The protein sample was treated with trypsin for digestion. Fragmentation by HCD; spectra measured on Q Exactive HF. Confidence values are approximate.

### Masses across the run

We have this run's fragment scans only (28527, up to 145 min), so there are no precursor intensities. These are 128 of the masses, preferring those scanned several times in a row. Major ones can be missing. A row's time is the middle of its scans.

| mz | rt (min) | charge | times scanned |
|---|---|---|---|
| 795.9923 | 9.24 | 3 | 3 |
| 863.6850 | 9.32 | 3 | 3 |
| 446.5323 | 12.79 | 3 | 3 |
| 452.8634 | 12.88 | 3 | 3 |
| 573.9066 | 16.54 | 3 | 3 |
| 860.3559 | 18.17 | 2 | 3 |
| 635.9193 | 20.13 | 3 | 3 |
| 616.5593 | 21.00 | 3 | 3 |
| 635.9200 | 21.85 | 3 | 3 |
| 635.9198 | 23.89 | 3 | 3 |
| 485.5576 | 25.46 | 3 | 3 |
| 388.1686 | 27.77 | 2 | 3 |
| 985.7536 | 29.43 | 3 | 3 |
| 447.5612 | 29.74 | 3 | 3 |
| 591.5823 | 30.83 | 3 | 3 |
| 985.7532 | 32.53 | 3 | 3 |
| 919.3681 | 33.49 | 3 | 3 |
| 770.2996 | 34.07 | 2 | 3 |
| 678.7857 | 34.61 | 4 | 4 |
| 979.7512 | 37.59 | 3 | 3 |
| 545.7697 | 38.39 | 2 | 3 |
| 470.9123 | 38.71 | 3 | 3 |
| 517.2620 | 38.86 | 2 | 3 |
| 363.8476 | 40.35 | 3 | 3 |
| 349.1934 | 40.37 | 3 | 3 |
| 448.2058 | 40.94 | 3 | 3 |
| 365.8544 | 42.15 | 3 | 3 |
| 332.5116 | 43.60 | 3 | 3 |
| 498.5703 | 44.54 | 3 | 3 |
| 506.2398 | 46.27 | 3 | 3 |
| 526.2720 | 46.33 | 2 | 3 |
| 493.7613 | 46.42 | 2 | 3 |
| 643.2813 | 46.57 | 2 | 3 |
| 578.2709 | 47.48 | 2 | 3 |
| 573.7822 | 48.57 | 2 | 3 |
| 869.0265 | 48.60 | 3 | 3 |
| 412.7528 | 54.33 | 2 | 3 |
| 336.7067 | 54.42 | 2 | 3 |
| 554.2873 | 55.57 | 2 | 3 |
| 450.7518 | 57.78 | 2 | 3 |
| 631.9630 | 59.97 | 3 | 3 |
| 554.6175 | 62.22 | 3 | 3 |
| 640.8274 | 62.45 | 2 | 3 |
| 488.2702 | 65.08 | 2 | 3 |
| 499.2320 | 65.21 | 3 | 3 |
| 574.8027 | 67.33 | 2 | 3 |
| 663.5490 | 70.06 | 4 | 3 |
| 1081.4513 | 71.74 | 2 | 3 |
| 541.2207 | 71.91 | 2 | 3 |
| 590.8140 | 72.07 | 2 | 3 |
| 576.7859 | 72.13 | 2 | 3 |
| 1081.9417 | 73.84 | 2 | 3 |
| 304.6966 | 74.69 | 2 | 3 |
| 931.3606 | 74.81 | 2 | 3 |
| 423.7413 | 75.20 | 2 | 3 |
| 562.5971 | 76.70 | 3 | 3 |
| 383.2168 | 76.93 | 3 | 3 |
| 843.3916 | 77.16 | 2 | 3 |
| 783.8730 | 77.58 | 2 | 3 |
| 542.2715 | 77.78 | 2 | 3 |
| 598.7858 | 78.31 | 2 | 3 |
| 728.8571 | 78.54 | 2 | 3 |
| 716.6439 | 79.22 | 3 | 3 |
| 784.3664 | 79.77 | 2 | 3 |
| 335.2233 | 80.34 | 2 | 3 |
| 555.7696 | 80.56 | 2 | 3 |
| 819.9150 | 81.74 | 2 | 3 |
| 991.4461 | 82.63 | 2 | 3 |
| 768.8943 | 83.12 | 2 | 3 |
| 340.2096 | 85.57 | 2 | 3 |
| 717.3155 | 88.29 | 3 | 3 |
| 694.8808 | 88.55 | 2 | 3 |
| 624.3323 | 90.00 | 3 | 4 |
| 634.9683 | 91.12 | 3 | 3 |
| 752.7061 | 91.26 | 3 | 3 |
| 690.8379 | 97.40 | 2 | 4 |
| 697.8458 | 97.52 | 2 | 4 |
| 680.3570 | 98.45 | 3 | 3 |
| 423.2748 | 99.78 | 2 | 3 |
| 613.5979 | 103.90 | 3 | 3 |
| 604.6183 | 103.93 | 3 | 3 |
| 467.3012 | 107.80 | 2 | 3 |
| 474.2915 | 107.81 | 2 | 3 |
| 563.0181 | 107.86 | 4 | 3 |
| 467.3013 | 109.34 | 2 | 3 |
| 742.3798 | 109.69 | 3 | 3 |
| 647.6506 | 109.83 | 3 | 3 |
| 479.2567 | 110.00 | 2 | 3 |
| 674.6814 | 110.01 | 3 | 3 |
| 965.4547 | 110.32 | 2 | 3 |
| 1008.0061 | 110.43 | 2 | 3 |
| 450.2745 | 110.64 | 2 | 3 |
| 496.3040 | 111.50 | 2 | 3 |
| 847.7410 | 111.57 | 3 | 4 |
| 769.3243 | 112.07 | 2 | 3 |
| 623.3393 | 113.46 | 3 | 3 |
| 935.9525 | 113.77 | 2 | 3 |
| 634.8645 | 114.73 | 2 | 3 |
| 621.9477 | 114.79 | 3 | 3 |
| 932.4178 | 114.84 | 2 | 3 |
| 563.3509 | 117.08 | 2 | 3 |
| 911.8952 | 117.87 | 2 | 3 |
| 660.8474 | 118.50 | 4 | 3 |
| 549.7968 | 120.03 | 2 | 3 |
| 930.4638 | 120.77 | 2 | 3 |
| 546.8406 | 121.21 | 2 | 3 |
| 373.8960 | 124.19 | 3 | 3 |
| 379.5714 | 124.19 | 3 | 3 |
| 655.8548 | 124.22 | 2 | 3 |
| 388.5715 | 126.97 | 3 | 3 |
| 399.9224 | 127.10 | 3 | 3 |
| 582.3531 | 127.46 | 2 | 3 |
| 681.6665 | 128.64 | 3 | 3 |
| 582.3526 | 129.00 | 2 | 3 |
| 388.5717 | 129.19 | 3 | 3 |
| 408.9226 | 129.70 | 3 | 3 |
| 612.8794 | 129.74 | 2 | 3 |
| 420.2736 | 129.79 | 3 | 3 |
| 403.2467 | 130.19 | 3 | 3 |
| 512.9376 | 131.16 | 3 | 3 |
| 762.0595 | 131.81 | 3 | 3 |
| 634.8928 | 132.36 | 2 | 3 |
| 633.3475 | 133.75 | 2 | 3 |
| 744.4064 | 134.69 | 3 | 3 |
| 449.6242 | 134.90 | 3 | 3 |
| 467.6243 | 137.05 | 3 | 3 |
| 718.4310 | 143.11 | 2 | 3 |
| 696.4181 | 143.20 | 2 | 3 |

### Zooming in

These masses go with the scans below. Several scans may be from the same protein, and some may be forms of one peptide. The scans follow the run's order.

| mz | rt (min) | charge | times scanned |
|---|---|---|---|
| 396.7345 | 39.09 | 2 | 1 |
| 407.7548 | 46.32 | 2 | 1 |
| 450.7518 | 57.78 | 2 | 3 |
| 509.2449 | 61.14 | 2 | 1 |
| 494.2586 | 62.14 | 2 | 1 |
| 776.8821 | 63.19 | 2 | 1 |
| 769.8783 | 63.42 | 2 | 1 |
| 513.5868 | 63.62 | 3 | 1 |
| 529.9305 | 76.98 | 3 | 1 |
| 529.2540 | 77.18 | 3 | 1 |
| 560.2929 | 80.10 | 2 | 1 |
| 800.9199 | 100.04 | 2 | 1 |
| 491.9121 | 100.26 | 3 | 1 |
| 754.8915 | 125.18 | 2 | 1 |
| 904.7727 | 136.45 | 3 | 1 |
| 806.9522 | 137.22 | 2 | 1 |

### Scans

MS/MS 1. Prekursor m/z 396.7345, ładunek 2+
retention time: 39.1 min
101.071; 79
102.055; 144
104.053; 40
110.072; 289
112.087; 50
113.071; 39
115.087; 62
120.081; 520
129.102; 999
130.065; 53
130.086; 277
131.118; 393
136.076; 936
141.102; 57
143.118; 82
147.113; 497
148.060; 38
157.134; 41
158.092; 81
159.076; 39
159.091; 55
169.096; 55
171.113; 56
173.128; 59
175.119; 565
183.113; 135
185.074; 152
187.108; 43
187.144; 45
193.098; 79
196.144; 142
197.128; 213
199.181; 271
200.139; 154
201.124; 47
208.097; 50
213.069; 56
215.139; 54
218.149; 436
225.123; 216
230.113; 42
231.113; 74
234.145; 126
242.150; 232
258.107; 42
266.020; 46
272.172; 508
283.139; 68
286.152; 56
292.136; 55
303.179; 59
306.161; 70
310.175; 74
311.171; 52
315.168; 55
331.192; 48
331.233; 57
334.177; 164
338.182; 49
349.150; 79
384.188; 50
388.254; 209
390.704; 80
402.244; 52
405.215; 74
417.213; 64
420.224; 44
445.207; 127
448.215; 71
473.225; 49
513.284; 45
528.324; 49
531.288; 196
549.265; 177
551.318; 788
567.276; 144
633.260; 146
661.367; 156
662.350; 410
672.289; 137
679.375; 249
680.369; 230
Assignments:
mz,ion
147.113,y1 +K
218.149,y2 +A
331.233,y3 +I
388.254,y4 +G
551.318,y5 +Y
679.375,y6 +Q
242.150,b2 +IQ
405.215,b3 +Y
129.102,y1-H2O
130.086,y1-NH3
200.139,y2-H2O
201.124,y2-NH3
662.350,y6-NH3
225.123,b2-NH3
445.207,b4-NH3
334.177,int YGI
349.150,int QYG
101.071,Q immonium
136.076,Y immonium
Shortlist:
1. IQYGIAK | 0.99

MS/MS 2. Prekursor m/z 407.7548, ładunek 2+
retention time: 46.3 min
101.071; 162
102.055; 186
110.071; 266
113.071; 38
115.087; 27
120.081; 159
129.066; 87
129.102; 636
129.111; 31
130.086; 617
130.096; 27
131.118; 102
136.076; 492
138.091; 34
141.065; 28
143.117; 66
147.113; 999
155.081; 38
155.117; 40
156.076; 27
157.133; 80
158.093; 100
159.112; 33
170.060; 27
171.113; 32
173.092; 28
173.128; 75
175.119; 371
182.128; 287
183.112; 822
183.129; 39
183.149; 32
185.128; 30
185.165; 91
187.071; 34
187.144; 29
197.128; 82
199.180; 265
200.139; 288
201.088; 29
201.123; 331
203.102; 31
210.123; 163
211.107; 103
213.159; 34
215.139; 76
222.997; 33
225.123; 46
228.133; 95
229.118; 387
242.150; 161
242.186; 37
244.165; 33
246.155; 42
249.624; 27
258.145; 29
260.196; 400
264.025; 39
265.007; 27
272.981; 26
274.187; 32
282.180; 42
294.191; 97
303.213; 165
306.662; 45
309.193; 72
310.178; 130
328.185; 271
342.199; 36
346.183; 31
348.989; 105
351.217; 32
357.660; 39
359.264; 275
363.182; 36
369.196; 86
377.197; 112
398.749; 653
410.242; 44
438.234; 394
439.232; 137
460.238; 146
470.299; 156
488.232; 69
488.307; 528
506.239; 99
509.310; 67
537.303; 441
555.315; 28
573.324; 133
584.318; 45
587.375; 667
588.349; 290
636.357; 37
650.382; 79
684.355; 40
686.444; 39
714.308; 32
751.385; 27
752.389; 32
Assignments:
mz,ion
147.113,y1 +K
260.196,y2 +I
359.264,y3 +V
488.307,y4 +E
587.375,y5 +V
294.191,y5++
686.444,y6 +V
228.133,b2 +QV
555.315,b5 +VEV
129.102,y1-H2O
130.086,y1-NH3
242.186,y2-H2O
470.299,y4-H2O
210.123,b2-H2O
211.107,b2-NH3
309.193,b3-H2O
310.178,b3-NH3
438.234,b4-H2O
537.303,b5-H2O
650.382,b6-H2O
101.071,a1
200.139,a2
398.749,precursor-H2O++
185.165,int VI-CO
201.123,int VE-CO
213.159,int VI
229.118,int VE
328.185,int VVE
342.199,int EVI
102.055,E immonium
Shortlist:
1. QVVEVIK | 0.98

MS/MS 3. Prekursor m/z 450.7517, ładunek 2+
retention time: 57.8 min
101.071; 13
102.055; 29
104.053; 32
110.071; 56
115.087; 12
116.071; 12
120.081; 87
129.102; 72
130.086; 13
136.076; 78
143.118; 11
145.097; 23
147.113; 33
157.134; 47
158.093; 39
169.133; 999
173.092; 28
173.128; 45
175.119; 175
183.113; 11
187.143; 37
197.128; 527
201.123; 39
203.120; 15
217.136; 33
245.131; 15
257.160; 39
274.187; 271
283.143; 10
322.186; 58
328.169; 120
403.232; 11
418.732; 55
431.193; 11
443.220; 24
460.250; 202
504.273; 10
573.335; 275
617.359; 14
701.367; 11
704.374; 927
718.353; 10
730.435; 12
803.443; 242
Assignments:
mz,ion
175.119,y1 +R
274.187,y2 +V
403.232,y3 +E
460.250,y4 +G
573.335,y5 +I
704.374,y6 +M
803.443,y7 +V
197.128,b2 +PV
328.169,b3 +M
158.093,y1-NH3
257.160,y2-NH3
443.220,y4-NH3
169.133,a2
217.136,int MI-CO
245.131,int MI
431.193,int MIGE
102.055,E immonium
104.053,M immonium
Shortlist:
1. PVMIGEVR | 0.99

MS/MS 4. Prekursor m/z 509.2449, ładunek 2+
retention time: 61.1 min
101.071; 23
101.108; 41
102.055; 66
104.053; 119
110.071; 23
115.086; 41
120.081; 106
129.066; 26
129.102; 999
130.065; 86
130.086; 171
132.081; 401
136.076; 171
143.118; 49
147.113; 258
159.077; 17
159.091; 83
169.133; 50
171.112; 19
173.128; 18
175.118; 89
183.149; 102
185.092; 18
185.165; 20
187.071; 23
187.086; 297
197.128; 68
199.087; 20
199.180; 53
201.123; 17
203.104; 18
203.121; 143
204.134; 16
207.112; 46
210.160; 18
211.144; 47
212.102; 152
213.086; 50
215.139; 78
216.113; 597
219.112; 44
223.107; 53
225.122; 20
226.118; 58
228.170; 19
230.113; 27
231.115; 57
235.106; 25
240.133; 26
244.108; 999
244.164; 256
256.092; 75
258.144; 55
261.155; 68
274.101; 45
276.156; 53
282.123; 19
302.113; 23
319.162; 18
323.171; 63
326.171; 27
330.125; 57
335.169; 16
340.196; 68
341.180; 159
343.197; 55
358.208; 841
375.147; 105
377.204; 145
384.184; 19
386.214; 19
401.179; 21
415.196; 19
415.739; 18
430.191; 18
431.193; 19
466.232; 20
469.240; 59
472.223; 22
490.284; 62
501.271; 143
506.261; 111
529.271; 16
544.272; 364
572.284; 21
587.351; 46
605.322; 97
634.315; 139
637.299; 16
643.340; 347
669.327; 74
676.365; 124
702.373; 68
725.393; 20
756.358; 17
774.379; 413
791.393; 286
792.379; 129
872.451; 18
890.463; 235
Assignments:
mz,ion
147.113,y1 +K
261.155,y2 +N
358.208,y3 +P
544.272,y5 +GE
643.340,y6 +V
774.379,y7 +M
244.108,b2 +GW
375.147,b3 +M
129.102,y1-H2O
130.086,y1-NH3
340.196,y3-H2O
341.180,y3-NH3
469.240,y4-H2O
472.223,y8-NH3++
216.113,a2
159.077,int GE-CO
187.071,int GE
203.121,int MV-CO
212.102,int PN
231.115,int MV
101.108,K immonium
102.055,E immonium
104.053,M immonium
159.091,W immonium
Shortlist:
1. GWMVGEPNK | 0.99

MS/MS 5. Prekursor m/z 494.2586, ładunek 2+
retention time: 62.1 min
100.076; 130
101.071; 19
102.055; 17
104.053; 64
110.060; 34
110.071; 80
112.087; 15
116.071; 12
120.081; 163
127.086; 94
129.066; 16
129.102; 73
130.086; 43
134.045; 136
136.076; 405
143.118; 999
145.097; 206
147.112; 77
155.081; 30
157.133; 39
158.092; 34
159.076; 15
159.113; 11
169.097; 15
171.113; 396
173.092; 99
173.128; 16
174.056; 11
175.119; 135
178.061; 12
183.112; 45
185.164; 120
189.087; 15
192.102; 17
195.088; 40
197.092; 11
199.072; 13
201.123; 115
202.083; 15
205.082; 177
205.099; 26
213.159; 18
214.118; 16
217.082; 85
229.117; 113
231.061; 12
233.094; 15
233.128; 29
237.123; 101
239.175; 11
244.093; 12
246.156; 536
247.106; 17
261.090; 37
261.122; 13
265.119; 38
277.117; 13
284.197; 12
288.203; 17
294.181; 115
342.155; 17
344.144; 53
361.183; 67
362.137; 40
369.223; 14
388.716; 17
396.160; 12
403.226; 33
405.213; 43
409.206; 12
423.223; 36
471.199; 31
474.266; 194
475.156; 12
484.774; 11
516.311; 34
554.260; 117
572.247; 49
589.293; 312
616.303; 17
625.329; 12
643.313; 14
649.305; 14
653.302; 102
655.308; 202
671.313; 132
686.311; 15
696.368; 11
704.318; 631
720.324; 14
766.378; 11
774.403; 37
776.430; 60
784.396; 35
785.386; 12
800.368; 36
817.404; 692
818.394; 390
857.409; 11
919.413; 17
Assignments:
mz,ion
175.119,y1 +R
361.183,y3 +EG
474.266,y4 +L
589.293,y5 +D
704.318,y6 +D
817.404,y7 +I
409.206,y7++
171.113,b2 +VA
284.197,b3 +I
158.092,y1-NH3
686.311,y6-H2O
143.118,a2
201.123,int ID-CO
229.117,int ID
231.061,int DD
344.144,int IDD
102.055,E immonium
112.087,R-NH3 immonium
Shortlist:
1. VAIDDLEGR | 0.99

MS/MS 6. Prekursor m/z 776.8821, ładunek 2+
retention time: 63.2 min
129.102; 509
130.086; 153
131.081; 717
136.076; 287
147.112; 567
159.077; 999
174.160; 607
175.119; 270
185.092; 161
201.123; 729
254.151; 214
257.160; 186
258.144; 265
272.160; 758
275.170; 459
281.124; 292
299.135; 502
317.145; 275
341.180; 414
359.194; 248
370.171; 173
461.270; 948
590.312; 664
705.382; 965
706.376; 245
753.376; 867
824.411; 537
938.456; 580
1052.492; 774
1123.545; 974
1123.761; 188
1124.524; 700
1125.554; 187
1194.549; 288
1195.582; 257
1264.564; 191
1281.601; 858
Assignments: no assignments
Shortlist: not identified

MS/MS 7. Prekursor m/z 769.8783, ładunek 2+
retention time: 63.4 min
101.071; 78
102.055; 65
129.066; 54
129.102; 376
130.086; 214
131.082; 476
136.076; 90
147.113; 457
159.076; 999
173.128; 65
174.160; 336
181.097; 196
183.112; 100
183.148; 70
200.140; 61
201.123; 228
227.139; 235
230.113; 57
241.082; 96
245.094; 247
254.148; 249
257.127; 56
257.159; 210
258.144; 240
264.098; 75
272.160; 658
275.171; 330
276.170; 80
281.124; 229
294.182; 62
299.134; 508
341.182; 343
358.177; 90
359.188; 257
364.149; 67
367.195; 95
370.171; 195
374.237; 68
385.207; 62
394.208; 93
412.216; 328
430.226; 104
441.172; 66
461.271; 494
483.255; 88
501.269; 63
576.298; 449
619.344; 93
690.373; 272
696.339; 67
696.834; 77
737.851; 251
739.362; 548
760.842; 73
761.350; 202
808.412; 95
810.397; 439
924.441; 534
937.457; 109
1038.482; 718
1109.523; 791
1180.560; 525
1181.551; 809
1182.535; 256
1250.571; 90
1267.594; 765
Assignments:
mz,ion
147.113,y1 +K
275.171,y2 +Q
374.237,y3 +V
461.271,y4 +S
576.298,y5 +D
739.362,y6 +Y
810.397,y7 +A
924.441,y8 +N
1038.482,y9 +N
1109.523,y10 +A
1180.560,y11 +A
1267.594,y12 +S
159.076,b2 +SA
272.160,b3 +L
359.188,b4 +S
430.226,b5 +A
501.269,b6 +A
129.102,y1-H2O
130.086,y1-NH3
257.159,y2-H2O
258.144,y2-NH3
1250.571,y12-NH3
254.148,b3-H2O
341.182,b4-H2O
412.216,b5-H2O
483.255,b6-H2O
131.082,a2
173.128,int LS-CO
183.112,int LS-H2O
201.123,int LS
230.113,int SAA
101.071,Q immonium
136.076,Y immonium
Shortlist:
1. SALSAANNAYDSVQK | 0.99

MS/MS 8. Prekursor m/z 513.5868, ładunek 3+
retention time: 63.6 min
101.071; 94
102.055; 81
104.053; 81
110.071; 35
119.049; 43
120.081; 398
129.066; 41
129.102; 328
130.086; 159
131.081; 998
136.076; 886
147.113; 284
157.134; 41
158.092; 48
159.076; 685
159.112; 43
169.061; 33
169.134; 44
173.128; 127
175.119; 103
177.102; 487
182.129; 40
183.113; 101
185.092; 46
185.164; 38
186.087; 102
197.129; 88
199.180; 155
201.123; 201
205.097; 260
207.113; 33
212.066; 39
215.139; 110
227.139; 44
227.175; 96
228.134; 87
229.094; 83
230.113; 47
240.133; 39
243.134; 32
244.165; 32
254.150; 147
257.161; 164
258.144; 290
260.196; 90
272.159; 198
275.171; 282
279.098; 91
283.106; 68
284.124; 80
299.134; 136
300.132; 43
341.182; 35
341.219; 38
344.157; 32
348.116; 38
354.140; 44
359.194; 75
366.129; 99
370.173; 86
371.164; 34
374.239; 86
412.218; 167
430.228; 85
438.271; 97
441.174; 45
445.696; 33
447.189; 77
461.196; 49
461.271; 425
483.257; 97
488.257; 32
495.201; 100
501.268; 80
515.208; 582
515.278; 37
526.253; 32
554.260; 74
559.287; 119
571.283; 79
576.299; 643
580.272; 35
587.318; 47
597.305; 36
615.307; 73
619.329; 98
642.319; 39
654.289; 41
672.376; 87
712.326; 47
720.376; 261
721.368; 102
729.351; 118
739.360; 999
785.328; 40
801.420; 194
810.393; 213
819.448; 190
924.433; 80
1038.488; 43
Same neutral mass as scan 7, in a different charge state and at about the same time. The peaks in common include that scan's y2, y3, y4, y5, y6, y7, y8 and y9.
Assignments:
mz,ion
147.113,y1 +K
275.171,y2 +Q
374.239,y3 +V
461.271,y4 +S
576.299,y5 +D
739.360,y6 +Y
810.393,y7 +A
924.433,y8 +N
1038.488,y9 +N
159.076,b2 +SA
272.159,b3 +L
359.194,b4 +S
430.228,b5 +A
501.268,b6 +A
615.307,b7 +N
729.351,b8 +N
129.102,y1-H2O
130.086,y1-NH3
257.161,y2-H2O
258.144,y2-NH3
254.150,b3-H2O
341.182,b4-H2O
412.218,b5-H2O
483.257,b6-H2O
597.305,b7-H2O
712.326,b8-NH3
131.081,a2
244.165,a3
587.318,a7
158.092,int AN-CO
173.128,int LS-CO
183.113,int LS-H2O
186.087,int AN
201.123,int LS
228.134,int VQ
229.094,int NN
230.113,int SAA
279.098,int YD
300.132,int ANN
344.157,int SAAN
348.116,int YDS-H2O
366.129,int YDS
371.164,int AANN
101.071,Q immonium
136.076,Y immonium
Shortlist:
1. SALSAANNAYDSVQK | 0.99

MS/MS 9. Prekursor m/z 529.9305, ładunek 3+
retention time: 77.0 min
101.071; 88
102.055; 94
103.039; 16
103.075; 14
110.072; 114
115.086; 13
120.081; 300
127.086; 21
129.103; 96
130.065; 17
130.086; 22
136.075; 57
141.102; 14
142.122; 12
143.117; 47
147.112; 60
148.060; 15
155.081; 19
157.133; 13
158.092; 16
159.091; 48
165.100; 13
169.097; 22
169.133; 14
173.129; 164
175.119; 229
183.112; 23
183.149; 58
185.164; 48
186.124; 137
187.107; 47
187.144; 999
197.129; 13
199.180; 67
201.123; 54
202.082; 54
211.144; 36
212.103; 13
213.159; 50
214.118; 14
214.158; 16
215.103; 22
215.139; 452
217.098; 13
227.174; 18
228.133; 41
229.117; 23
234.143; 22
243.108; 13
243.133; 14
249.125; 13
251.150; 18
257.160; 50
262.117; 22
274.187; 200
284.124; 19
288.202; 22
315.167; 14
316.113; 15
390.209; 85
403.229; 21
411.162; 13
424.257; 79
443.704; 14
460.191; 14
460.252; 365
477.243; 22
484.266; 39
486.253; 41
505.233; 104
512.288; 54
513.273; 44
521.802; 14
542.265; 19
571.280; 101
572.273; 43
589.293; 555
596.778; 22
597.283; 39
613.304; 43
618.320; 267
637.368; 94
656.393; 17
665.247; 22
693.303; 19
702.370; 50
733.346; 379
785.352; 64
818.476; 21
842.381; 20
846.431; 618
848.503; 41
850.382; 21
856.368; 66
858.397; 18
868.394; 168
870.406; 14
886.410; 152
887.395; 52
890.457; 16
Assignments:
mz,ion
175.119,y1 +R
274.187,y2 +V
403.229,y3 +E
460.252,y4 +G
589.293,y5 +E
702.370,y6 +I
262.117,b2 +FN
613.304,b5 +LHT
785.352,b7 +GD
886.410,b8 +T
443.704,b8++
158.092,y1-NH3
257.160,y2-NH3
571.280,y5-H2O
572.273,y5-NH3
868.394,b8-H2O
316.113,int EGE
411.162,int HTGD
102.055,E immonium
110.072,H immonium
120.081,F immonium
Shortlist:
1. FNLHTGDTIEGEVR | 0.99
Probably co-isolated: TLLDIDNTR (2+), giving b2 215.139, y3 390.209, y4 505.233, y5 618.320, y6 733.346, y7 846.431

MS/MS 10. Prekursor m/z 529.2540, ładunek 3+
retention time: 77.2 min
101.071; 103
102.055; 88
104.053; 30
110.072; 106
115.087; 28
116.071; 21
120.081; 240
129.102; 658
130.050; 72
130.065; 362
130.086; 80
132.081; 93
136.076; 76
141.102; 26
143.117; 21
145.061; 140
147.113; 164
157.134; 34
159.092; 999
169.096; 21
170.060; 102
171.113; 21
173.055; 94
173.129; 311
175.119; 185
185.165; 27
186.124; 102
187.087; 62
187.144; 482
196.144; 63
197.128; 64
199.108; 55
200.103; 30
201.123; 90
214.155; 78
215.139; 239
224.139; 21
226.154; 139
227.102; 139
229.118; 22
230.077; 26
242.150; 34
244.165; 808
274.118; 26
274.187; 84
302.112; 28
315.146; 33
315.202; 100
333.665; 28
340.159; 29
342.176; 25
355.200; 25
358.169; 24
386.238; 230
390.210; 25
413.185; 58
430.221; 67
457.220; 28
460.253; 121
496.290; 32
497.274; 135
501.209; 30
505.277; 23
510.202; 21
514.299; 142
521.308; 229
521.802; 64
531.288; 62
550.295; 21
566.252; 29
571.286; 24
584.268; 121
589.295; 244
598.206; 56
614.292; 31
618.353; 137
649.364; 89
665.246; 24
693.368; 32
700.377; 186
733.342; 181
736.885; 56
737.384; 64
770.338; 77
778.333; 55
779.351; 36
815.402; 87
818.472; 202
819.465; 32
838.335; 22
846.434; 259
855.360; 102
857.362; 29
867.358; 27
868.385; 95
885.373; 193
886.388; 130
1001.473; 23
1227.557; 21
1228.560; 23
Assignments:
mz,ion
147.113,y1 +K
244.165,y2 +P
315.202,y3 +A
386.238,y4 +A
514.299,y5 +Q
700.377,y6 +W
815.402,y7 +D
1001.473,y8 +W
614.292,y10++ +PE
173.055,b2 +DG
230.077,b3 +G
358.169,b4 +K
584.268,b6 +PE
770.338,b7 +W
885.373,b8 +D
129.102,y1-H2O
130.086,y1-NH3
226.154,y2-H2O
497.274,y5-NH3
342.176,y6-NH3++
340.159,b4-H2O
566.252,b6-H2O
867.358,b8-H2O
145.061,a2
457.220,int WQAA
501.209,int DWQA
101.071,Q immonium
102.055,E immonium
159.092,W immonium
Shortlist:
1. DGGKPEWDWQAAPK picked at isotope +1 | 0.99

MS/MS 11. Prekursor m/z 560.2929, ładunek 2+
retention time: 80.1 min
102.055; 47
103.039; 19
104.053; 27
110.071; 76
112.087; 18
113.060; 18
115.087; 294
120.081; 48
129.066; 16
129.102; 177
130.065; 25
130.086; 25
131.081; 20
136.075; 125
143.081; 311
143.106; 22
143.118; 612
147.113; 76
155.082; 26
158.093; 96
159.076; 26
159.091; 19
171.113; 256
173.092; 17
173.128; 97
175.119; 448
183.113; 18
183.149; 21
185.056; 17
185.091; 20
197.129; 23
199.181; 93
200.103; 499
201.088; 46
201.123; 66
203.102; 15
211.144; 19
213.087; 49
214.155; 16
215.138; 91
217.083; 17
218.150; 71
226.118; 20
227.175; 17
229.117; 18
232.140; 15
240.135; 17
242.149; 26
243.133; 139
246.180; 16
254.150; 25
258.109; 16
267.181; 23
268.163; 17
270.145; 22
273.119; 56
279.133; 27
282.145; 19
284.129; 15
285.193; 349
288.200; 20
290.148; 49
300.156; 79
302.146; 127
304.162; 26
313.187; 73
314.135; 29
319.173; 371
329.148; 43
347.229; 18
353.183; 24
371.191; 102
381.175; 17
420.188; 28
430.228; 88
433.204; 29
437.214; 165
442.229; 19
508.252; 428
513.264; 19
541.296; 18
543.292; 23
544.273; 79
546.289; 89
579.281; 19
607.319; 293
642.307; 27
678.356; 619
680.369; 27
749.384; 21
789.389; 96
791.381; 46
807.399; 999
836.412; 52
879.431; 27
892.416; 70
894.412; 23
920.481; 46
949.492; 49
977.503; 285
Assignments:
mz,ion
175.119,y1 +R
290.148,y2 +D
437.214,y3 +F
508.252,y4 +A
607.319,y5 +V
304.162,y5++
678.356,y6 +A
807.399,y7 +E
920.481,y8 +I
977.503,y9 +G
143.081,b2 +AA
200.103,b3 +G
313.187,b4 +I
442.229,b5 +E
513.264,b6 +A
158.093,y1-NH3
273.119,y2-NH3
420.188,y3-NH3
789.389,y7-H2O
115.087,a2
285.193,a4
129.066,int AG
143.118,int GI-CO
171.113,int GI
173.092,int EA-CO
201.088,int EA
215.138,int IE-CO
242.149,int AGI
243.133,int IE
282.145,int GIE-H2O
300.156,int GIE
371.191,int AGIE
433.204,int VAFD
102.055,E immonium
112.087,R-NH3 immonium
120.081,F immonium
Shortlist:
1. AAGIEAVAFDR | 0.99

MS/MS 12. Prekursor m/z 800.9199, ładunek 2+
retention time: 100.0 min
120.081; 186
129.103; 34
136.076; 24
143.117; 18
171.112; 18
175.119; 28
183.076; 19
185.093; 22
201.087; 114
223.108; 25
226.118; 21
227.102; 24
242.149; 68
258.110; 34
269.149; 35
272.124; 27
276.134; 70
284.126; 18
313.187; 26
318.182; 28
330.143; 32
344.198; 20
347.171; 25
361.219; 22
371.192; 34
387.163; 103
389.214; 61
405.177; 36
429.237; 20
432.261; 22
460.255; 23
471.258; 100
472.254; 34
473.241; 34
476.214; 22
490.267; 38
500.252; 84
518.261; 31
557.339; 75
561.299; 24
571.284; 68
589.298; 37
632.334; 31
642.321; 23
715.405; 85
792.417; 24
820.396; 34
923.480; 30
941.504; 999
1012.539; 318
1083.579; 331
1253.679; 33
Assignments: no assignments
Shortlist: unidentified

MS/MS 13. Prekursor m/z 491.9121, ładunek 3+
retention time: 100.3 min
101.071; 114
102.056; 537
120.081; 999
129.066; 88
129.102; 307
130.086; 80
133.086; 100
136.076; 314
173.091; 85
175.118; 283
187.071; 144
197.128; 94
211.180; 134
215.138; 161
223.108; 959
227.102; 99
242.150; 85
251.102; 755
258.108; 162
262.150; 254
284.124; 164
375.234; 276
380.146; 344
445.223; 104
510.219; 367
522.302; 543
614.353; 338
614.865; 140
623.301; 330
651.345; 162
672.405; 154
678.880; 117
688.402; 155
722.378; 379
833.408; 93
Assignments:
mz,ion
175.118,y1 +R
262.150,y2 +S
375.234,y3 +L
522.302,y4 +F
651.345,y5 +E
722.378,y6 +A
284.124,b3 +PAD
510.219,b5 +PE
623.301,b6 +L
833.408,y7-H2O
187.071,int AD
227.102,int PE
102.056,E immonium
120.081,F immonium
Shortlist:
1. PADPELEAEFLSR | 0.99

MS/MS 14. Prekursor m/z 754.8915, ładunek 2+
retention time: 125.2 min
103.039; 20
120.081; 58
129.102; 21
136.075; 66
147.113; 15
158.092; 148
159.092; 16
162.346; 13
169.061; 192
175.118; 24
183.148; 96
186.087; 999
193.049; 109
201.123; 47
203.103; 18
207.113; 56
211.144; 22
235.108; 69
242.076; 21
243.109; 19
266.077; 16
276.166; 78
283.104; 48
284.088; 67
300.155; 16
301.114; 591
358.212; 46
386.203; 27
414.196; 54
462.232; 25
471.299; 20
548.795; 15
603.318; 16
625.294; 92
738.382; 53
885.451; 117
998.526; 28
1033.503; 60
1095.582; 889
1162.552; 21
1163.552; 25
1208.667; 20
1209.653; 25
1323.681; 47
Assignments:
mz,ion
175.118,y1 +R
276.166,y2 +T
462.232,y4 +GE
625.294,y5 +Y
738.382,y6 +L
885.451,y7 +F
998.526,y8 +I
1095.582,y9 +P
1208.667,y10 +I
1323.681,y11 +N[+0.9840]
186.087,b2 +NA
301.114,b3 +N[+0.9840]
414.196,b4 +I
169.061,b2-NH3
283.104,b3-H2O
284.088,b3-NH3
158.092,a2
386.203,a4
183.148,int IP-CO
211.144,int IP
300.155,int AN[+0.9840]I
358.212,int PIF
471.299,int IPIF
120.081,F immonium
136.075,Y immonium
Shortlist:
1. NAN[+0.9840]IPIFLYGETR | 0.99

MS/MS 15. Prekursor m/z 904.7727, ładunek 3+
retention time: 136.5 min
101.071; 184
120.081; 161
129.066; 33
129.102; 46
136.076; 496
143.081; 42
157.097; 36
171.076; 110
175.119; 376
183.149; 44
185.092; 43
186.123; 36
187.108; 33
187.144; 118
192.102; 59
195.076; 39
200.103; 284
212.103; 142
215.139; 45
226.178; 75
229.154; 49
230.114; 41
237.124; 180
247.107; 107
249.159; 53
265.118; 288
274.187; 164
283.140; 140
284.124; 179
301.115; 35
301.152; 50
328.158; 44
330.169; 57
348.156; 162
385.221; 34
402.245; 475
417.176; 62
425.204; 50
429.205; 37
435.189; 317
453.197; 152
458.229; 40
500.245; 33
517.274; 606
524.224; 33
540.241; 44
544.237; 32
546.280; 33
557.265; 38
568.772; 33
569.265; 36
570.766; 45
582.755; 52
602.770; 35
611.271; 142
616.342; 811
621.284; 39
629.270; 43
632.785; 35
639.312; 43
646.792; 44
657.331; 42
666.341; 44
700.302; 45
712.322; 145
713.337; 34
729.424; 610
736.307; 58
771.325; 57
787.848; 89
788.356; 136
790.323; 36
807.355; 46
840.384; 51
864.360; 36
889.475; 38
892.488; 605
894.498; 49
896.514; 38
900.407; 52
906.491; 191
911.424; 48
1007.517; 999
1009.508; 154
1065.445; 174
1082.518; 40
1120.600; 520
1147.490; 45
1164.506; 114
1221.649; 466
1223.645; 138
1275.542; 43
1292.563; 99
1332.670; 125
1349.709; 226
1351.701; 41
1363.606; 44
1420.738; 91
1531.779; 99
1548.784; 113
Assignments:
mz,ion
175.119,y1 +R
274.187,y2 +V
402.245,y3 +Q
729.424,y6 +VVQ[+0.9840]
892.488,y7 +Y
1007.517,y8 +D
1120.600,y9 +L
1221.649,y10 +T
1349.709,y11 +Q
1420.738,y12 +A
1548.784,y14 +GA
265.118,b2 +YT
453.197,b4 +TS
621.284,b6 +PA
736.307,b7 +D
807.355,b8 +A
864.360,b9 +G
1065.445,b11 +SN
1164.506,b12 +V
1292.563,b14 +GA
1363.606,b15 +A
385.221,y3-NH3
1332.670,y11-NH3
666.341,y11-H2O++
1531.779,y14-NH3
247.107,b2-H2O
348.156,b3-H2O
435.189,b4-H2O
1147.490,b12-NH3
1275.542,b14-NH3
237.124,a2
425.204,a4
129.066,int AG
129.102,int VG-CO
143.081,int AA
157.097,int VG
185.092,int SP
187.144,int TL-CO
200.103,int AQ
212.103,int QT-H2O
215.139,int TL
230.114,int QT
283.140,int SNV-H2O
284.124,int PAD
301.152,int SNV
101.071,Q immonium
136.076,Y immonium
Shortlist:
1. YTTSPADAGSNVGAAQTLDYVVQ[+0.9840]QVR | 0.95

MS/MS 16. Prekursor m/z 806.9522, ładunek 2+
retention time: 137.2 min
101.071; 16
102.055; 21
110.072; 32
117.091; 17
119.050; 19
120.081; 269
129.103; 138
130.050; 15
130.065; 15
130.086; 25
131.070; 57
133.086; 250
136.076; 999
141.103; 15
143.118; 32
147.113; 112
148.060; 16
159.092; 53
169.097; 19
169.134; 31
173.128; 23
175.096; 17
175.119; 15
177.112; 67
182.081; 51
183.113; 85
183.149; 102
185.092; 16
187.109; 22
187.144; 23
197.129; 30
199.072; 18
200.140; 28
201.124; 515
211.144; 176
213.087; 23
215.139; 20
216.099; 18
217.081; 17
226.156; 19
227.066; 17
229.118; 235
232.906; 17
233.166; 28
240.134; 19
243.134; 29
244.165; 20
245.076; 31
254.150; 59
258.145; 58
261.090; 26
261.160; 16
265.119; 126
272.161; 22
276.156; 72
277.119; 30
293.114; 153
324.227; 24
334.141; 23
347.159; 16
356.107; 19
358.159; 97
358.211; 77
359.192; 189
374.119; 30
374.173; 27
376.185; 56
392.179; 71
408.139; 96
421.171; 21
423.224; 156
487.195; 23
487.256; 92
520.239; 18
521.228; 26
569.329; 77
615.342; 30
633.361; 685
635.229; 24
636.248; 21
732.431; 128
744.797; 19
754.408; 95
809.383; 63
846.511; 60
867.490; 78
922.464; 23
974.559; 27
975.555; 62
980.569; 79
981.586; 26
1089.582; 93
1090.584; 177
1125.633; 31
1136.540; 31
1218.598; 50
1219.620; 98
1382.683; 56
Assignments:
mz,ion
147.113,y1 +K
359.192,y3 +PD
569.329,y5 +PI
754.408,y7 +GQ
867.490,y8 +L
980.569,y9 +I
201.124,b2 +LS
272.161,b3 +A
129.103,y1-H2O
130.086,y1-NH3
183.113,b2-H2O
254.150,b3-H2O
173.128,a2
244.165,a3
334.141,int AFD
421.171,int SAFD
423.224,int PIPD
101.071,Q immonium
120.081,F immonium
Shortlist:
1. LSAFDVILGQPIPDK | 0.99

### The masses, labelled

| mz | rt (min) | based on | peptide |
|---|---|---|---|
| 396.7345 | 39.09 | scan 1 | IQYGIAK |
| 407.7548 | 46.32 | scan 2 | QVVEVIK |
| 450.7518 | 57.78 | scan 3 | PVMIGEVR |
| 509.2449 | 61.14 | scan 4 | GWMVGEPNK |
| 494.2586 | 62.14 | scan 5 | VAIDDLEGR |
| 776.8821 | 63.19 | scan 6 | unassigned |
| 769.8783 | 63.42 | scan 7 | SALSAANNAYDSVQK |
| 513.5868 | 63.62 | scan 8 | SALSAANNAYDSVQK |
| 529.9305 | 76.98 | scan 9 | FNLHTGDTIEGEVR |
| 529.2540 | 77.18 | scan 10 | DGGKPEWDWQAAPK picked at isotope +1 |
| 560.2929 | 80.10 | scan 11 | AAGIEAVAFDR |
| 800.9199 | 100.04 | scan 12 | unassigned |
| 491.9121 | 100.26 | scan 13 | PADPELEAEFLSR |
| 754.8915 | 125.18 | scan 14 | NAN[+0.9840]IPIFLYGETR |
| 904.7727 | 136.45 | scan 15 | YTTSPADAGSNVGAAQTLDYVVQ[+0.9840]QVR |
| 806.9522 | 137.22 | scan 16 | LSAFDVILGQPIPDK |